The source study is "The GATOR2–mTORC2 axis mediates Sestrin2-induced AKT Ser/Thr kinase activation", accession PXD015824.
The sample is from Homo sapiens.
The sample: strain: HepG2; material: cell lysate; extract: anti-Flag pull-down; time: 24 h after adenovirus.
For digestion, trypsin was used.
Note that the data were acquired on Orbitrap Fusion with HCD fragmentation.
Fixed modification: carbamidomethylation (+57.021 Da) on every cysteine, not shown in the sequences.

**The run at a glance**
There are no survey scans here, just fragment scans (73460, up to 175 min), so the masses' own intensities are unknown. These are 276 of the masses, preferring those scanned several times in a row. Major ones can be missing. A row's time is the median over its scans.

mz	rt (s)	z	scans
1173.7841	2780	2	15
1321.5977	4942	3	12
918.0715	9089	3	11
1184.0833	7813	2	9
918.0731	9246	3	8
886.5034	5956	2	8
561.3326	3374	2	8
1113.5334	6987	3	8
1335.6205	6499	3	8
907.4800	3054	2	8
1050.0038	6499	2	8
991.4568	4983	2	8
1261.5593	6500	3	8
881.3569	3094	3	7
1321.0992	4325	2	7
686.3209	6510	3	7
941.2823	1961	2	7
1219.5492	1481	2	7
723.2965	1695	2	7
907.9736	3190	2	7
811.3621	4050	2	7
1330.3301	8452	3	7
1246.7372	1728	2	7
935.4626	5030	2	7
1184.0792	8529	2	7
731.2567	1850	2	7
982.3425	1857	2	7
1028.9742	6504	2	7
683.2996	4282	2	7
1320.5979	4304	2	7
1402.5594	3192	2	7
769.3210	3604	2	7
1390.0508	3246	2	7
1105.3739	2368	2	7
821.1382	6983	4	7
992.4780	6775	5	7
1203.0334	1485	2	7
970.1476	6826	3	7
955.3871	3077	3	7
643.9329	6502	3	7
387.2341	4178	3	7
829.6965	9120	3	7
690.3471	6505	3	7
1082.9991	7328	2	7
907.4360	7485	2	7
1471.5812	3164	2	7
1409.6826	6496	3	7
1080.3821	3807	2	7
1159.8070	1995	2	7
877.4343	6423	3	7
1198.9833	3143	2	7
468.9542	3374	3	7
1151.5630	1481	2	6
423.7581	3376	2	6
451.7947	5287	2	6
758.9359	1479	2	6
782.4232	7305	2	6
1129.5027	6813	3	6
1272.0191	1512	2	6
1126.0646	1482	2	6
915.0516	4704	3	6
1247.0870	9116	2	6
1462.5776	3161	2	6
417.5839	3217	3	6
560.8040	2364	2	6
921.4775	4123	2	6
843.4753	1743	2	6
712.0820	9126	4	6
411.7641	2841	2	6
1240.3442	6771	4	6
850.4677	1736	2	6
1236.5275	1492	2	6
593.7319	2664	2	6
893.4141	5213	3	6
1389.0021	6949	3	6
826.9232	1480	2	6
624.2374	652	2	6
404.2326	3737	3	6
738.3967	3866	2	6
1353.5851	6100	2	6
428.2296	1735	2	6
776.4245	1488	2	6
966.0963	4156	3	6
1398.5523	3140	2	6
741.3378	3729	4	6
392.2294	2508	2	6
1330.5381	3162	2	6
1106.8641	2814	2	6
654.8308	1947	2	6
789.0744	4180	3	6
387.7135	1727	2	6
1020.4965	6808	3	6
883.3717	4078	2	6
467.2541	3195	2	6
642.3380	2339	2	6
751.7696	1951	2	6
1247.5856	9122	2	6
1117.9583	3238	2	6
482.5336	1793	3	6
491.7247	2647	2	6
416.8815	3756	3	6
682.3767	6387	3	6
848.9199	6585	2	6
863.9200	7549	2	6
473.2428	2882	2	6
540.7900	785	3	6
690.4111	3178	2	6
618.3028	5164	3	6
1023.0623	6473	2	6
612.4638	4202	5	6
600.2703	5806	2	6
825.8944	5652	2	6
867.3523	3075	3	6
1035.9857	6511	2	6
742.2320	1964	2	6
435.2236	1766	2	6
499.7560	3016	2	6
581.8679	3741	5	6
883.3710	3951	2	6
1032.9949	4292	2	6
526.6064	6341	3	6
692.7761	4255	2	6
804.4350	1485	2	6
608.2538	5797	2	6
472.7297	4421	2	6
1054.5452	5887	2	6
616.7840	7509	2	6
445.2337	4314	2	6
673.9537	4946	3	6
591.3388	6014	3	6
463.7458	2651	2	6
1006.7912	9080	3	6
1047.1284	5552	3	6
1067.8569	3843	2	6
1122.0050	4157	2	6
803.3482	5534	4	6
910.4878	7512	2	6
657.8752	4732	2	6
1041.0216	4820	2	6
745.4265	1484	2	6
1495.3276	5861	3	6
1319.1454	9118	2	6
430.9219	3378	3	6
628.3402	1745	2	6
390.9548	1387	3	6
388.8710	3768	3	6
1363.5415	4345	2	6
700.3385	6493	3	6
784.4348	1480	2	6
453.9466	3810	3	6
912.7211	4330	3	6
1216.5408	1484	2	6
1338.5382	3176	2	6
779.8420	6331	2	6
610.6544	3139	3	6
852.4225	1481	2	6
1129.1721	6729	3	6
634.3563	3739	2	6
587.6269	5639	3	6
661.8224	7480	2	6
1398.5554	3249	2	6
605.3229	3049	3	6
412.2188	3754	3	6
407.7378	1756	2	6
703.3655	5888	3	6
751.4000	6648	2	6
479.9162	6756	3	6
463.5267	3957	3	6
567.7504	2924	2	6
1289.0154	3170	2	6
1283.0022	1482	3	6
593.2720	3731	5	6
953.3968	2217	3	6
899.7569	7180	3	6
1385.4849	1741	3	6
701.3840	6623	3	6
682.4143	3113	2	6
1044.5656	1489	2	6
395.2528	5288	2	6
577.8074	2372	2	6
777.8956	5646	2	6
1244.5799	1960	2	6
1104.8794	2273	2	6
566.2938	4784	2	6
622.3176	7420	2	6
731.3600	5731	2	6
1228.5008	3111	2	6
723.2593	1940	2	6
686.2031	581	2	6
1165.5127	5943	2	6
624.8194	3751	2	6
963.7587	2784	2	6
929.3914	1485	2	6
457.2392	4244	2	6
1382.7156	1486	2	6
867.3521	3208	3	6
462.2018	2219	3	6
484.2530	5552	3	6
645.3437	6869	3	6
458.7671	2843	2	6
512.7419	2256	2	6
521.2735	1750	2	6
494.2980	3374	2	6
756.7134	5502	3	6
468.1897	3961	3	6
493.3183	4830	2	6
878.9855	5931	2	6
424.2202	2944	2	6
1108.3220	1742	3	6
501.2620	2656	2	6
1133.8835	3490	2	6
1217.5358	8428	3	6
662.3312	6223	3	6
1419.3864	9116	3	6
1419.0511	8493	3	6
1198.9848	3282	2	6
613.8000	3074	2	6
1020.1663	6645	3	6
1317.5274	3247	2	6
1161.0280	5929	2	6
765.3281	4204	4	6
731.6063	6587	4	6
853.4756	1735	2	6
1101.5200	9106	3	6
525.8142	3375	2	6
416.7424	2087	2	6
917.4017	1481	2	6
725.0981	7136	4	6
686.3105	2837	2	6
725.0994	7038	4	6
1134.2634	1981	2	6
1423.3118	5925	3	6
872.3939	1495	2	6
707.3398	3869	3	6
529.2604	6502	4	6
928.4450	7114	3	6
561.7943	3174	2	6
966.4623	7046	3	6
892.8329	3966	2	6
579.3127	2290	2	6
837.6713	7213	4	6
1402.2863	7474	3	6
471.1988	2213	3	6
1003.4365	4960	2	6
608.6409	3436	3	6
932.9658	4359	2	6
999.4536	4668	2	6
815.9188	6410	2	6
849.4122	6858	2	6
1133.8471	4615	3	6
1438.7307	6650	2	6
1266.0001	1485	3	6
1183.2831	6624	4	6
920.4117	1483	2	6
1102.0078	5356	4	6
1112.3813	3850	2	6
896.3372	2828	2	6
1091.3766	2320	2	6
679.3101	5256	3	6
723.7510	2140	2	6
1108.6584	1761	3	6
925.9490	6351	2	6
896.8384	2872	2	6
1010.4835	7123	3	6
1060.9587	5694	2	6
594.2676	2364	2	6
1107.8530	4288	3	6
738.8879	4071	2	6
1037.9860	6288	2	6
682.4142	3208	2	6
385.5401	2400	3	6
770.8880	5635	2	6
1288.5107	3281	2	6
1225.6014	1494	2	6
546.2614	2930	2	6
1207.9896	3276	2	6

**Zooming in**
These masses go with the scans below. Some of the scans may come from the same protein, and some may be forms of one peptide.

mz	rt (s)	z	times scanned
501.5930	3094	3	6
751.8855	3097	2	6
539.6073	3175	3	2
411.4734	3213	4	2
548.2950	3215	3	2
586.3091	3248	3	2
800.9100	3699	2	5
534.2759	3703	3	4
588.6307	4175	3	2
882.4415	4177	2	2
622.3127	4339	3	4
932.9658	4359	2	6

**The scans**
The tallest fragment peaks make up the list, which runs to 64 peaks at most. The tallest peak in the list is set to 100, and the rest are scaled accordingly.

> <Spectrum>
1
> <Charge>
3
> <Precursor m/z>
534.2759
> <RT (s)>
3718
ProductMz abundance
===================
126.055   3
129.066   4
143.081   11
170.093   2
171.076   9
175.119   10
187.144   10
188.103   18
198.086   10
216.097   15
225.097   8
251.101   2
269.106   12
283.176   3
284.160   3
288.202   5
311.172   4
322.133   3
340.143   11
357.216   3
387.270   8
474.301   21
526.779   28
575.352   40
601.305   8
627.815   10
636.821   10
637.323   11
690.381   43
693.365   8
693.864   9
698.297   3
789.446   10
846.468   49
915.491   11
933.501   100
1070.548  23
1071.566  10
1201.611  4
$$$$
Peak annotations: 175.119 (y1) | 288.202 (y2) | 387.270 (y3) | 474.301 (y4) | 575.352 (y5) | 690.381 (y6) | 789.446 (y7) | 846.468 (y8) | 933.501 (y9) | 1070.548 (y10) | 1201.611 (y11) | 601.305 (y11^2) | 636.821 (y12^2) | 693.365 (y13^2) | 216.097 (b2) | 915.491 (y9-H2O) | 526.779 (y10-H2O^2) | 627.815 (y12-H2O^2) | 198.086 (b2-H2O) | 311.172 (b3-H2O) | 188.103 (a2) | 225.097 (int HS) | 269.106 (int MH) | 340.143 (int AMH) | 637.323 (y12^2+i) | 693.864 (y13^2+i)
Plausible peptides:
* NTIAMHSGVDTSVLR (0.99)
Source protein: Sestrin-2 (SESN2, P58004)

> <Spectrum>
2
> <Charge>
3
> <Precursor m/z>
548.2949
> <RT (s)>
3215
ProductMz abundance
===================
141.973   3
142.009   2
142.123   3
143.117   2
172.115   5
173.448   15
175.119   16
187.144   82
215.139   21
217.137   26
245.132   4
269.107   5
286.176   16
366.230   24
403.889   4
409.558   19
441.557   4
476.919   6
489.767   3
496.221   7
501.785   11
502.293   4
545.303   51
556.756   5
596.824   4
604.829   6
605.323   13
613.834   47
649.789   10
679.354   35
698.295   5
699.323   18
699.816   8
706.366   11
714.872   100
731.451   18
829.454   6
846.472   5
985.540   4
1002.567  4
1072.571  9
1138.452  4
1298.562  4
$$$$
Peak annotations: 175.119 (y1) | 731.451 (y6) | 366.230 (y6^2) | 846.472 (y7) | 1002.567 (y9) | 501.785 (y9^2) | 545.303 (y10^2) | 613.834 (y11^2) | 679.354 (y12^2) | 714.872 (y13^2) | 476.919 (y13^3) | 215.139 (b2) | 286.176 (b3) | 829.454 (y7-NH3) | 985.540 (y9-NH3) | 1072.571 (y10-NH3) | 604.829 (y11-H2O^2) | 605.323 (y11-NH3^2) | 187.144 (a2) | 269.107 (int MH)
Plausible peptides:
* TIAMHSGVDTSVLRR (0.99)
Source protein: Sestrin-2 (SESN2, P58004)

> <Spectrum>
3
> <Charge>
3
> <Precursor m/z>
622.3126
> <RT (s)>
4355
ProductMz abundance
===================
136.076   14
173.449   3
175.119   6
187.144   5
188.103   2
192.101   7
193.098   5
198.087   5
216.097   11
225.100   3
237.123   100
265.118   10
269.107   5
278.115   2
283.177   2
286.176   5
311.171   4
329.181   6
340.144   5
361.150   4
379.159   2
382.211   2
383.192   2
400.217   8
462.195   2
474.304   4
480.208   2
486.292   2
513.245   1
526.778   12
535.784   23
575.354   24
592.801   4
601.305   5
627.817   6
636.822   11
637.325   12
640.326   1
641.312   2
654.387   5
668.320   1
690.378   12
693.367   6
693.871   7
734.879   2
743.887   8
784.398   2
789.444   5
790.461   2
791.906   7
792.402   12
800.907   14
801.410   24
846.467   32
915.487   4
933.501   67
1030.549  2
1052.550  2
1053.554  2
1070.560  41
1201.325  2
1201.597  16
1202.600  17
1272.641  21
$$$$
Compared with scan 1, the neutral mass is about 264.11 Da heavier. The peaks in common include that scan's y7, y8, y9, y10, y11, y11^2, y12^2 and y13^2. Shifted by that mass: scan 1's b2 to 480.208 (b4 here).
Peak annotations: 175.119 (y1) | 474.304 (y4) | 575.354 (y5) | 690.378 (y6) | 789.444 (y7) | 846.467 (y8) | 933.501 (y9) | 1070.560 (y10) | 535.784 (y10^2) | 1201.597 (y11) | 601.305 (y11^2) | 1272.641 (y12) | 636.822 (y12^2) | 693.367 (y13^2) | 743.887 (y14^2) | 800.907 (y15^2) | 265.118 (b2) | 379.159 (b3) | 480.208 (b4) | 915.487 (y9-H2O) | 1052.550 (y10-H2O) | 526.778 (y10-H2O^2) | 627.817 (y12-H2O^2) | 734.879 (y14-H2O^2) | 791.906 (y15-H2O^2) | 792.402 (y15-NH3^2) | 361.150 (b3-H2O) | 462.195 (b4-H2O) | 237.123 (a2) | 188.103 (int NT-CO) | 198.087 (int NT-H2O) | 216.097 (int NT) | 225.100 (int HS) | 269.107 (int MH) | 278.115 (int YN) | 286.176 (int TIA) | 311.171 (int NTI-H2O) | 329.181 (int NTI) | 340.144 (int AMH) | 400.217 (int NTIA) | 136.076 (imm(Y)) | 637.325 (y12^2+i) | 693.871 (y13^2+i) | 801.410 (y15^2+i) | 1053.554 (y10-H2O+i) | 1202.600 (y11+i)
Plausible peptides:
* TYNTIAMHSGVDTSVLR (0.99)
Source protein: Sestrin-2 (SESN2, P58004)

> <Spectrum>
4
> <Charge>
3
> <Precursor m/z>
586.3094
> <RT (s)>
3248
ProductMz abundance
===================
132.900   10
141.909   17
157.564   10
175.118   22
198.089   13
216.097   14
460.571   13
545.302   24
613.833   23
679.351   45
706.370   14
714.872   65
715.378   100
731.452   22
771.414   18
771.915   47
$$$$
Compared with scan 2, this peptide measures about 114.04 Da heavier. The peaks in common include that scan's y1, y6, y10^2, y11^2, y12^2 and y13^2.
Peak annotations: 175.118 (y1) | 731.452 (y6) | 545.302 (y10^2) | 613.833 (y11^2) | 679.351 (y12^2) | 714.872 (y13^2) | 771.414 (y14^2) | 216.097 (b2) | 198.089 (b2-H2O) | 715.378 (y13^2+i)
Plausible peptides:
* NTIAMHSGVDTSVLRR (0.90)
Source protein: Sestrin-2 (SESN2, P58004)

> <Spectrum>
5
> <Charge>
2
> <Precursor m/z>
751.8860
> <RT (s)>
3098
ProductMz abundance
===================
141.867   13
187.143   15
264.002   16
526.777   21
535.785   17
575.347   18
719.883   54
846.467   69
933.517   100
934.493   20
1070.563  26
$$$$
Compared with scan 1, this peptide measures about 98.05 Da lighter. Recurring here: scan 1's y5, y8, y9 and y10.
Peak annotations: 575.347 (y5) | 846.467 (y8) | 933.517 (y9) | 1070.563 (y10) | 535.785 (y10^2) | 526.777 (y10-H2O^2) | 187.143 (a2)
Plausible peptides:
* TIAM[Oxidation]HSGVDTSVLR (0.90)
Source protein: Sestrin-2 (SESN2, P58004)

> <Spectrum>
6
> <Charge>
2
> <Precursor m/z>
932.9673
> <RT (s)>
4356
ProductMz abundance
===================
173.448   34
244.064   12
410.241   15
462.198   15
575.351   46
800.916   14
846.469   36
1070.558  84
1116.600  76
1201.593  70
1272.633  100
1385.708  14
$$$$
The same neutral mass as scan 3, at another charge and at about the same time. Recurring here: that scan's y5, y8, y10, y11, y12 and y15^2.
Peak annotations: 575.351 (y5) | 846.469 (y8) | 1070.558 (y10) | 1201.593 (y11) | 1272.633 (y12) | 1385.708 (y13) | 800.916 (y15^2) | 462.198 (b4-H2O)
Plausible peptides:
* TYNTIAMHSGVDTSVLR (0.90)
Source protein: Sestrin-2 (SESN2, P58004)

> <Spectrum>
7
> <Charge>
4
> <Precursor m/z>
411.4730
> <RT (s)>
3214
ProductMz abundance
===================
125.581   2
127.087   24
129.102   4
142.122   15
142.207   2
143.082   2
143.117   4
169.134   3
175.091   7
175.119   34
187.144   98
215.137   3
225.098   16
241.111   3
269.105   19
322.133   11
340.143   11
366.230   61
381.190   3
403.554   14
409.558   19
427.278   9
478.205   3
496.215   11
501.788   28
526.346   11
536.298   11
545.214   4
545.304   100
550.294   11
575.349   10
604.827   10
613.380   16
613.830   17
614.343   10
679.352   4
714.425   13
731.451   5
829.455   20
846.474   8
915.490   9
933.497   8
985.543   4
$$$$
Same neutral mass as scan 2, at another charge and at about the same time. The peaks in common include that scan's y1, y6, y6^2, y7, y9^2, y10^2, y11^2 and y12^2.
Peak annotations: 175.119 (y1) | 731.451 (y6) | 366.230 (y6^2) | 846.474 (y7) | 501.788 (y9^2) | 545.304 (y10^2) | 613.830 (y11^2) | 409.558 (y11^3) | 679.352 (y12^2) | 215.137 (b2) | 427.278 (y3-NH3) | 526.346 (y4-NH3) | 613.380 (y5-NH3) | 714.425 (y6-NH3) | 829.455 (y7-NH3) | 985.543 (y9-NH3) | 536.298 (y10-H2O^2) | 604.827 (y11-H2O^2) | 187.144 (a2) | 225.098 (int HS) | 241.111 (int MH-CO) | 269.105 (int MH) | 340.143 (int AMH) | 381.190 (int HSGV)
Plausible peptides:
* TIAMHSGVDTSVLRR (0.99)
Source protein: Sestrin-2 (SESN2, P58004)

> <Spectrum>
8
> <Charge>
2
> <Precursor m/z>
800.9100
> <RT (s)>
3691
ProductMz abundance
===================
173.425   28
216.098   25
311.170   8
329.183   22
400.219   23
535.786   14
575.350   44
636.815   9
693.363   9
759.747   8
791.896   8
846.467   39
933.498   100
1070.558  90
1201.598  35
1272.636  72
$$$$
Same neutral mass as scan 1, in a different charge state and at about the same time. Recurring here: that scan's b2, y5, y8, y9, y10, y11, y12^2 and y13^2.
Peak annotations: 575.350 (y5) | 846.467 (y8) | 933.498 (y9) | 1070.558 (y10) | 535.786 (y10^2) | 1201.598 (y11) | 1272.636 (y12) | 636.815 (y12^2) | 693.363 (y13^2) | 216.098 (b2) | 329.183 (b3) | 400.219 (b4) | 311.170 (b3-H2O) | 791.896 (parent-H2O^2)
Plausible peptides:
* NTIAMHSGVDTSVLR (0.99)
Source protein: Sestrin-2 (SESN2, P58004)

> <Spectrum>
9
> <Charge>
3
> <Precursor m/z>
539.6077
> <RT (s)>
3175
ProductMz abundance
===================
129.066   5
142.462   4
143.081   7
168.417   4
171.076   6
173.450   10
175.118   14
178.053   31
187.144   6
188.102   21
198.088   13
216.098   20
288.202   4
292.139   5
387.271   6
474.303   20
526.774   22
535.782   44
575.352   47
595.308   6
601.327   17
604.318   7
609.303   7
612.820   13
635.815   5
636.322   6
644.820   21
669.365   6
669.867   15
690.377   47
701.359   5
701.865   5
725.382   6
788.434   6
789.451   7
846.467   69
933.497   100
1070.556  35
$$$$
Compared with scan 1, this peptide measures about 16.00 Da heavier. The peaks in common include that scan's y3, y4, y5, y6, y7, y8, y9 and y10. Moved by the same mass, divided by the ion's charge: that scan's y11^2 to 609.303, y12^2 to 644.820, y13^2 to 701.359.
Peak annotations: 175.118 (y1) | 288.202 (y2) | 387.271 (y3) | 474.303 (y4) | 575.352 (y5) | 690.377 (y6) | 789.451 (y7) | 846.467 (y8) | 933.497 (y9) | 1070.556 (y10) | 535.782 (y10^2) | 609.303 (y11^2) | 644.820 (y12^2) | 701.359 (y13^2) | 216.098 (b2) | 526.774 (y10-H2O^2) | 612.820 (y12-CH4SO^2) | 635.815 (y12-H2O^2) | 669.365 (y13-CH4SO^2) | 198.088 (b2-H2O) | 188.102 (a2) | 636.322 (y12-H2O^2+i) | 701.865 (y13^2+i)
Plausible peptides:
* NTIAM[Oxidation]HSGVDTSVLR (0.99)
Source protein: Sestrin-2 (SESN2, P58004)

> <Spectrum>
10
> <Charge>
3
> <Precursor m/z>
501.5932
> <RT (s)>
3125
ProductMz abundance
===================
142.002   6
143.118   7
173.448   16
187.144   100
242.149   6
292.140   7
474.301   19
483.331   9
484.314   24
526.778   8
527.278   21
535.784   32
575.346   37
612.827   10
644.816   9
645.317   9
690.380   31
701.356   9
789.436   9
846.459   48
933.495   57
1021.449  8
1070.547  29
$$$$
Same neutral mass as scan 5, at another charge and at about the same time. The peaks in common include that scan's y5, y8, y10 and y10^2.
Peak annotations: 474.301 (y4) | 575.346 (y5) | 690.380 (y6) | 789.436 (y7) | 846.459 (y8) | 933.495 (y9) | 1070.547 (y10) | 535.784 (y10^2) | 644.816 (y12^2) | 701.356 (y13^2) | 526.778 (y10-H2O^2) | 187.144 (a2) | 645.317 (y12^2+i)
Plausible peptides:
* TIAM[Oxidation]HSGVDTSVLR (0.99)
Source protein: Sestrin-2 (SESN2, P58004)

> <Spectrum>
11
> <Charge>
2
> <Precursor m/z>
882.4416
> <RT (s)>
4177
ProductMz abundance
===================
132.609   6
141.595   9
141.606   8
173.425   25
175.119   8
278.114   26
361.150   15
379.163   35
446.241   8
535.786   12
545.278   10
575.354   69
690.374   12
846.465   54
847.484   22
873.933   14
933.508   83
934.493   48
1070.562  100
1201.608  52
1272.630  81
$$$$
Compared with scan 3, this peptide measures about 101.05 Da lighter. Shared peaks include scan 3's y5, y6, y8, y9, y10, y10^2, y11 and y12. Moved by the same mass: scan 3's b3 to 278.114 (b2 here), b4 to 379.163 (b3 here).
Peak annotations: 175.119 (y1) | 575.354 (y5) | 690.374 (y6) | 846.465 (y8) | 933.508 (y9) | 1070.562 (y10) | 535.786 (y10^2) | 1201.608 (y11) | 1272.630 (y12) | 278.114 (b2) | 379.163 (b3) | 361.150 (b3-H2O) | 545.278 (b5-H2O) | 873.933 (parent-NH3^2)
Plausible peptides:
* YNTIAMHSGVDTSVLR (0.99)
Source protein: Sestrin-2 (SESN2, P58004)

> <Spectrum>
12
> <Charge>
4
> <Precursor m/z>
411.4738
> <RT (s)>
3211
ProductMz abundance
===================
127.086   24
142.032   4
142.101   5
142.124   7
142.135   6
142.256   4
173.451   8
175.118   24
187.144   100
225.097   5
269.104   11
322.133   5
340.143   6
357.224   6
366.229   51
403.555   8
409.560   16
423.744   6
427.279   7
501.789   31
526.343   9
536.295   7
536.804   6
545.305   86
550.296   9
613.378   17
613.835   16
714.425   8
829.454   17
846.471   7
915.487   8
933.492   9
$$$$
Same precursor as scan 7 and at about the same time. The peaks in common include that scan's y1, y6^2, y7, y9^2, y10^2, y11^2 and y11^3.
Peak annotations: 175.118 (y1) | 366.229 (y6^2) | 846.471 (y7) | 423.744 (y7^2) | 501.789 (y9^2) | 545.305 (y10^2) | 613.835 (y11^2) | 409.560 (y11^3) | 427.279 (y3-NH3) | 526.343 (y4-NH3) | 613.378 (y5-NH3) | 714.425 (y6-NH3) | 357.224 (y6-H2O^2) | 829.454 (y7-NH3) | 536.295 (y10-H2O^2) | 187.144 (a2) | 225.097 (int HS) | 269.104 (int MH) | 340.143 (int AMH)
Plausible peptides:
* TIAMHSGVDTSVLRR (0.90)
Source protein: Sestrin-2 (SESN2, P58004)

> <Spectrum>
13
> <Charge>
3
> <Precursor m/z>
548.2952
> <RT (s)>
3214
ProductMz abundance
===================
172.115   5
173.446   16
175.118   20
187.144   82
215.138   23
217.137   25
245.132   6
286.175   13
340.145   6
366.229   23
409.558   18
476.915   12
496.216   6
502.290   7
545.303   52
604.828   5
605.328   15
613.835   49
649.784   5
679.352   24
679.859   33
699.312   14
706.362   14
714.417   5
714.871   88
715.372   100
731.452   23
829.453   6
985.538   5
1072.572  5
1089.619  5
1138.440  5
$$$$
Same neutral mass as scan 7, in a different charge state and at about the same time. The peaks in common include scan 7's b2, y1, y6, y6^2, y10^2, y11^2 and y12^2.
Peak annotations: 175.118 (y1) | 731.452 (y6) | 366.229 (y6^2) | 545.303 (y10^2) | 613.835 (y11^2) | 679.352 (y12^2) | 714.871 (y13^2) | 476.915 (y13^3) | 215.138 (b2) | 286.175 (b3) | 829.453 (y7-NH3) | 985.538 (y9-NH3) | 1072.572 (y10-NH3) | 604.828 (y11-H2O^2) | 706.362 (y13-NH3^2) | 187.144 (a2) | 340.145 (int AMH) | 679.859 (y12^2+i) | 715.372 (y13^2+i)
Plausible peptides:
* TIAMHSGVDTSVLRR (0.90)
Source protein: Sestrin-2 (SESN2, P58004)

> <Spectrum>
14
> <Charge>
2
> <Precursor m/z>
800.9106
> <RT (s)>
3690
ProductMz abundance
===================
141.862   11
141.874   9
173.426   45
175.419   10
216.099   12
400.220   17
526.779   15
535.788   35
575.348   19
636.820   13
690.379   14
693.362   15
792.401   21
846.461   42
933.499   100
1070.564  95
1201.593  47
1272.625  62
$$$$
Same neutral mass as scan 1, in a different charge state and at about the same time. Recurring here: that scan's y5, y6, y8, y9, y10, y11, y12^2 and y13^2.
Peak annotations: 575.348 (y5) | 690.379 (y6) | 846.461 (y8) | 933.499 (y9) | 1070.564 (y10) | 535.788 (y10^2) | 1201.593 (y11) | 1272.625 (y12) | 636.820 (y12^2) | 693.362 (y13^2) | 216.099 (b2) | 400.220 (b4) | 526.779 (y10-H2O^2) | 792.401 (parent-NH3^2)
Plausible peptides:
* NTIAMHSGVDTSVLR (0.99)
Source protein: Sestrin-2 (SESN2, P58004)

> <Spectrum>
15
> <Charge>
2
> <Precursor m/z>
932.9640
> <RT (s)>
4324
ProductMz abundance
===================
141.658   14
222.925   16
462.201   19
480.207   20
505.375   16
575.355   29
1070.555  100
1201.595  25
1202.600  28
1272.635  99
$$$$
Same neutral mass as scan 3, at another charge. The peaks in common include that scan's b4, y5, y10, y11 and y12.
Peak annotations: 575.355 (y5) | 1070.555 (y10) | 1201.595 (y11) | 1272.635 (y12) | 480.207 (b4) | 462.201 (b4-H2O) | 1202.600 (y11+i)
Plausible peptides:
* TYNTIAMHSGVDTSVLR (0.90)
Source protein: Sestrin-2 (SESN2, P58004)

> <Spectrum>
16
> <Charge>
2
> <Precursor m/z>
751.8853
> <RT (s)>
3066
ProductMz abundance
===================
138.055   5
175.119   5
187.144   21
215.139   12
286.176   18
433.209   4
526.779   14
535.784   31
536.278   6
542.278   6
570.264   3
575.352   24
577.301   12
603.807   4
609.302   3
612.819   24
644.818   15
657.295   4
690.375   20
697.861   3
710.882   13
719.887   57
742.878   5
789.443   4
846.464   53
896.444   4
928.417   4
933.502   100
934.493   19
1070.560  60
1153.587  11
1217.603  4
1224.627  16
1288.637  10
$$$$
Same precursor as scan 5. Recurring here: that scan's y5, y8, y9, y10 and y10^2.
Peak annotations: 175.119 (y1) | 575.352 (y5) | 690.375 (y6) | 789.443 (y7) | 846.464 (y8) | 933.502 (y9) | 1070.560 (y10) | 535.784 (y10^2) | 1217.603 (y11) | 609.302 (y11^2) | 1288.637 (y12) | 644.818 (y12^2) | 215.139 (b2) | 286.176 (b3) | 433.209 (b4) | 570.264 (b5) | 657.295 (b6) | 928.417 (b9) | 526.779 (y10-H2O^2) | 1153.587 (y11-CH4SO) | 577.301 (y11-CH4SO^2) | 1224.627 (y12-CH4SO) | 612.819 (y12-CH4SO^2) | 187.144 (a2) | 542.278 (a5) | 719.887 (parent-CH4SO^2) | 742.878 (parent-H2O^2)
Plausible peptides:
* TIAM[Oxidation]HSGVDTSVLR (0.99)
Source protein: Sestrin-2 (SESN2, P58004)

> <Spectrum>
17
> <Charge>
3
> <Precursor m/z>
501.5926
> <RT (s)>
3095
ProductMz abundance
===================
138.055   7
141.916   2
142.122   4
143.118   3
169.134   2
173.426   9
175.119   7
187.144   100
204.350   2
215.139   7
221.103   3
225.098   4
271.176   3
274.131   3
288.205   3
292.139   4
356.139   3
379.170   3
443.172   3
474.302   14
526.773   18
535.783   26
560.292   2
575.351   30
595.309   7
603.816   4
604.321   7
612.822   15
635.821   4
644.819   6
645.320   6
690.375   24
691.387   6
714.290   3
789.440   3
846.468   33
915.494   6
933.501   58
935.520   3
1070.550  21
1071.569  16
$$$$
Same neutral mass as scan 16, in a different charge state and at about the same time. Shared peaks include scan 16's y5, y6, y7, y8, y9, y10, y10^2 and y12^2.
Peak annotations: 175.119 (y1) | 288.205 (y2) | 474.302 (y4) | 575.351 (y5) | 690.375 (y6) | 789.440 (y7) | 846.468 (y8) | 933.501 (y9) | 1070.550 (y10) | 535.783 (y10^2) | 644.819 (y12^2) | 215.139 (b2) | 271.176 (y2-NH3) | 915.494 (y9-H2O) | 526.773 (y10-H2O^2) | 612.822 (y12-CH4SO^2) | 635.821 (y12-H2O^2) | 187.144 (a2) | 225.098 (int HS) | 356.139 (int AM[Oxidation]H) | 443.172 (int AM[Oxidation]HS) | 645.320 (y12^2+i)
Plausible peptides:
* TIAM[Oxidation]HSGVDTSVLR (0.99)
Source protein: Sestrin-2 (SESN2, P58004)

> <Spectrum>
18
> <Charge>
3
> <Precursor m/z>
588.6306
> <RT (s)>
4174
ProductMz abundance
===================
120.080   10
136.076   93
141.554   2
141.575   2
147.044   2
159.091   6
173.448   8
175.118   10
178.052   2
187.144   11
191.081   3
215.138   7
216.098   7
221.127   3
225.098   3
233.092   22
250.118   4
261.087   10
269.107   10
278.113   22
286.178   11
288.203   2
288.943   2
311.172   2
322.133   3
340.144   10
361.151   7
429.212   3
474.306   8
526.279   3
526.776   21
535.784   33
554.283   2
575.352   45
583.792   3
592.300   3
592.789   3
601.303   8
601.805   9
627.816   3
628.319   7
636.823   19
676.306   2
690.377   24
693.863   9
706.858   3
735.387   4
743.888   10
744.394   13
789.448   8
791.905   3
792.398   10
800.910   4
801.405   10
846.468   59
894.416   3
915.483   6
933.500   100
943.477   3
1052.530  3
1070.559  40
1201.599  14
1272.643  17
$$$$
The same neutral mass as scan 11, at another charge and at about the same time. Shared peaks include that scan's y5, y6, y8, y9, y10, y10^2, y11 and y12.
Peak annotations: 175.118 (y1) | 288.203 (y2) | 474.306 (y4) | 575.352 (y5) | 690.377 (y6) | 789.448 (y7) | 846.468 (y8) | 933.500 (y9) | 1070.559 (y10) | 535.784 (y10^2) | 1201.599 (y11) | 601.303 (y11^2) | 1272.643 (y12) | 636.823 (y12^2) | 743.888 (y14^2) | 800.910 (y15^2) | 278.113 (b2) | 915.483 (y9-H2O) | 526.776 (y10-H2O^2) | 592.300 (y11-H2O^2) | 592.789 (y11-NH3^2) | 627.816 (y12-H2O^2) | 791.905 (y15-H2O^2) | 792.398 (y15-NH3^2) | 261.087 (b2-NH3) | 361.151 (b3-H2O) | 676.306 (b6-H2O) | 250.118 (a2) | 187.144 (int TI-CO) | 215.138 (int TI) | 216.098 (int NT) | 225.098 (int HS) | 269.107 (int MH) | 286.178 (int TIA) | 340.144 (int AMH) | 136.076 (imm(Y)) | 601.805 (y11^2+i) | 744.394 (y14^2+i)
Plausible peptides:
* YNTIAMHSGVDTSVLR (0.99)
Source protein: Sestrin-2 (SESN2, P58004)

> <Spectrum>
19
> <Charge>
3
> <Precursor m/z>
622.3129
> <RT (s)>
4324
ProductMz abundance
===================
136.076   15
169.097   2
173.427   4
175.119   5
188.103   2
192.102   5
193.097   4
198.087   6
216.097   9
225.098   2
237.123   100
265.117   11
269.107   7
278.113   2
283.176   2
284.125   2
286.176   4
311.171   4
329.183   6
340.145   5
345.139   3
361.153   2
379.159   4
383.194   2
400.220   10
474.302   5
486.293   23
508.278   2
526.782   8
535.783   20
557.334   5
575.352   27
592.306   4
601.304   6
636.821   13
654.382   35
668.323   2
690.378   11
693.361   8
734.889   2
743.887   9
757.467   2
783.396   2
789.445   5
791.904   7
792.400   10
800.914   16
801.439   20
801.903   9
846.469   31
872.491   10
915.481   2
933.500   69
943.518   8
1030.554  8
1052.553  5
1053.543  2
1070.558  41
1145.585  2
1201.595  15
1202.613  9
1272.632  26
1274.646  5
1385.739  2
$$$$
The same precursor as scan 3. The peaks in common include that scan's y10^2, y11, y11^2, y12, y12^2, y13^2, y14^2 and y15^2.
Peak annotations: 175.119 (y1) | 474.302 (y4) | 575.352 (y5) | 690.378 (y6) | 789.445 (y7) | 846.469 (y8) | 933.500 (y9) | 1070.558 (y10) | 535.783 (y10^2) | 1201.595 (y11) | 601.304 (y11^2) | 1272.632 (y12) | 636.821 (y12^2) | 693.361 (y13^2) | 743.887 (y14^2) | 800.914 (y15^2) | 265.117 (b2) | 379.159 (b3) | 557.334 (y5-H2O) | 915.481 (y9-H2O) | 1052.553 (y10-H2O) | 1053.543 (y10-NH3) | 526.782 (y10-H2O^2) | 734.889 (y14-H2O^2) | 791.904 (y15-H2O^2) | 792.400 (y15-NH3^2) | 361.153 (b3-H2O) | 237.123 (a2) | 188.103 (int NT-CO) | 198.087 (int NT-H2O) | 216.097 (int NT) | 225.098 (int HS) | 269.107 (int MH) | 278.113 (int YN) | 286.176 (int TIA) | 311.171 (int NTI-H2O) | 329.183 (int NTI) | 340.145 (int AMH) | 400.220 (int NTIA) | 136.076 (imm(Y))
Plausible peptides:
* TYNTIAMHSGVDTSVLR (0.99)
Source protein: Sestrin-2 (SESN2, P58004)

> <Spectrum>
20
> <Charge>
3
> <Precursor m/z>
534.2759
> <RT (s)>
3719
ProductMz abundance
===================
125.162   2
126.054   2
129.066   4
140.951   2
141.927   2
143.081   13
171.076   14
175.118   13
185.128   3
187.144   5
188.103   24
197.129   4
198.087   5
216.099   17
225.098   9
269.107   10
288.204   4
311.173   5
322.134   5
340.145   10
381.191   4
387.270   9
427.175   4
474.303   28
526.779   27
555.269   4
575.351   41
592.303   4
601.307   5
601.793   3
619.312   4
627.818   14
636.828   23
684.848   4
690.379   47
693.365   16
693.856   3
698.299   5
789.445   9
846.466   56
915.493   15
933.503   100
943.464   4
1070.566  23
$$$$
Same precursor as scan 1 and at about the same time. The peaks in common include scan 1's y6, y7, y8, y9, y10, y11^2, y12^2 and y13^2.
Peak annotations: 175.118 (y1) | 288.204 (y2) | 387.270 (y3) | 474.303 (y4) | 575.351 (y5) | 690.379 (y6) | 789.445 (y7) | 846.466 (y8) | 933.503 (y9) | 1070.566 (y10) | 601.307 (y11^2) | 636.828 (y12^2) | 693.365 (y13^2) | 216.099 (b2) | 915.493 (y9-H2O) | 526.779 (y10-H2O^2) | 592.303 (y11-H2O^2) | 627.818 (y12-H2O^2) | 684.848 (y13-NH3^2) | 198.087 (b2-H2O) | 311.173 (b3-H2O) | 188.103 (a2) | 185.128 (int IA) | 225.098 (int HS) | 269.107 (int MH) | 340.145 (int AMH) | 381.191 (int HSGV) | 427.175 (int AMHS)
Plausible peptides:
* NTIAMHSGVDTSVLR (0.99)
Source protein: Sestrin-2 (SESN2, P58004)

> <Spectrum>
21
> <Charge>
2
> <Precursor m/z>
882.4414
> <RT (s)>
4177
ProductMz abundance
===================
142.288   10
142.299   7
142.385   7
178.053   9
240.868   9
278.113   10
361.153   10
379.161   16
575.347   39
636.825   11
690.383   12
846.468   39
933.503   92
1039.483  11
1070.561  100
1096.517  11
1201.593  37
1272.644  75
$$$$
Same precursor as scan 11 and at about the same time. Shared peaks include that scan's b3, y5, y6, y8, y9, y10, y11 and y12.
Peak annotations: 575.347 (y5) | 690.383 (y6) | 846.468 (y8) | 933.503 (y9) | 1070.561 (y10) | 1201.593 (y11) | 1272.644 (y12) | 636.825 (y12^2) | 278.113 (b2) | 379.161 (b3) | 361.153 (b3-H2O)
Plausible peptides:
* YNTIAMHSGVDTSVLR (0.99)
Source protein: Sestrin-2 (SESN2, P58004)

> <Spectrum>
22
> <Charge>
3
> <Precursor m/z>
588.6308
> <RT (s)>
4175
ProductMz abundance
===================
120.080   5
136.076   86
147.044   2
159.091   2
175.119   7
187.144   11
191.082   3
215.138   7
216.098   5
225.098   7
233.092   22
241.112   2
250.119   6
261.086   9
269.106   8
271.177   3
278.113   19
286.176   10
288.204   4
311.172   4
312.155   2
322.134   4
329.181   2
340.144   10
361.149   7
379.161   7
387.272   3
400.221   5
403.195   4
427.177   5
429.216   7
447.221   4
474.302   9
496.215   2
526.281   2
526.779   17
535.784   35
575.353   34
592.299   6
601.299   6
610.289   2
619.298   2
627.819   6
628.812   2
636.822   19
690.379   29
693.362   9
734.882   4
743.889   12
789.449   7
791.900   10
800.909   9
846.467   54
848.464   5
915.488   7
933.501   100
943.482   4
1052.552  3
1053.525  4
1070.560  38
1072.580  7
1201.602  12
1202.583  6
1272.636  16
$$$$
Same precursor as scan 18 and at about the same time. Shared peaks include scan 18's y10, y10^2, y11, y11^2, y12, y12^2, y14^2 and y15^2.
Peak annotations: 175.119 (y1) | 288.204 (y2) | 387.272 (y3) | 474.302 (y4) | 575.353 (y5) | 690.379 (y6) | 789.449 (y7) | 846.467 (y8) | 933.501 (y9) | 1070.560 (y10) | 535.784 (y10^2) | 1201.602 (y11) | 601.299 (y11^2) | 1272.636 (y12) | 636.822 (y12^2) | 693.362 (y13^2) | 743.889 (y14^2) | 800.909 (y15^2) | 278.113 (b2) | 379.161 (b3) | 271.177 (y2-NH3) | 915.488 (y9-H2O) | 1052.552 (y10-H2O) | 1053.525 (y10-NH3) | 526.779 (y10-H2O^2) | 592.299 (y11-H2O^2) | 627.819 (y12-H2O^2) | 734.882 (y14-H2O^2) | 791.900 (y15-H2O^2) | 261.086 (b2-NH3) | 361.149 (b3-H2O) | 250.119 (a2) | 187.144 (int TI-CO) | 215.138 (int TI) | 216.098 (int NT) | 225.098 (int HS) | 241.112 (int MH-CO) | 269.106 (int MH) | 286.176 (int TIA) | 311.172 (int NTI-H2O) | 329.181 (int NTI) | 340.144 (int AMH) | 400.221 (int NTIA) | 427.177 (int AMHS) | 136.076 (imm(Y))
Plausible peptides:
* YNTIAMHSGVDTSVLR (0.99)
Source protein: Sestrin-2 (SESN2, P58004)

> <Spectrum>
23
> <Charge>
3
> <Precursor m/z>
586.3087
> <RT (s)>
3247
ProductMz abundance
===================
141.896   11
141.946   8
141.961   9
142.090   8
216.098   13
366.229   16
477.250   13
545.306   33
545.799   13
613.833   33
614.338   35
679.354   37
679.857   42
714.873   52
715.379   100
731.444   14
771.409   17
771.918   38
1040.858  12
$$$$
The same precursor as scan 4 and at about the same time. Recurring here: that scan's b2, y6, y10^2, y11^2, y12^2, y13^2 and y14^2.
Peak annotations: 731.444 (y6) | 366.229 (y6^2) | 545.306 (y10^2) | 613.833 (y11^2) | 679.354 (y12^2) | 714.873 (y13^2) | 771.409 (y14^2) | 216.098 (b2) | 614.338 (y11^2+i) | 679.857 (y12^2+i)
Plausible peptides:
* NTIAMHSGVDTSVLRR (0.90)
Source protein: Sestrin-2 (SESN2, P58004)

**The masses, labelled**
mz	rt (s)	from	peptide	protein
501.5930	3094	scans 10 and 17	TIAM[Oxidation]HSGVDTSVLR	SESN2
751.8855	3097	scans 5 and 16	TIAM[Oxidation]HSGVDTSVLR	SESN2
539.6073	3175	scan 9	NTIAM[Oxidation]HSGVDTSVLR	SESN2
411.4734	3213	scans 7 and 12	TIAMHSGVDTSVLRR	SESN2
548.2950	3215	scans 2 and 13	TIAMHSGVDTSVLRR	SESN2
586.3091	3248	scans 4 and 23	NTIAMHSGVDTSVLRR	SESN2
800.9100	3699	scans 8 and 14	NTIAMHSGVDTSVLR	SESN2
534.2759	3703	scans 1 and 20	NTIAMHSGVDTSVLR	SESN2
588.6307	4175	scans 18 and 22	YNTIAMHSGVDTSVLR	SESN2
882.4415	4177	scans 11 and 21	YNTIAMHSGVDTSVLR	SESN2
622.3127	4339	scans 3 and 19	TYNTIAMHSGVDTSVLR	SESN2
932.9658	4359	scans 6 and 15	TYNTIAMHSGVDTSVLR	SESN2

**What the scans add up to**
- Scans 1, 2, 3, 4, 5, 6, 7, 8, 9, 10, 11, 12, 13, 14, 15, 16, 17, 18, 19, 20, 21, 22 and 23: 6 peptides of Sestrin-2 (SESN2, P58004). These scans cover residues 374-391 of its 480 residues.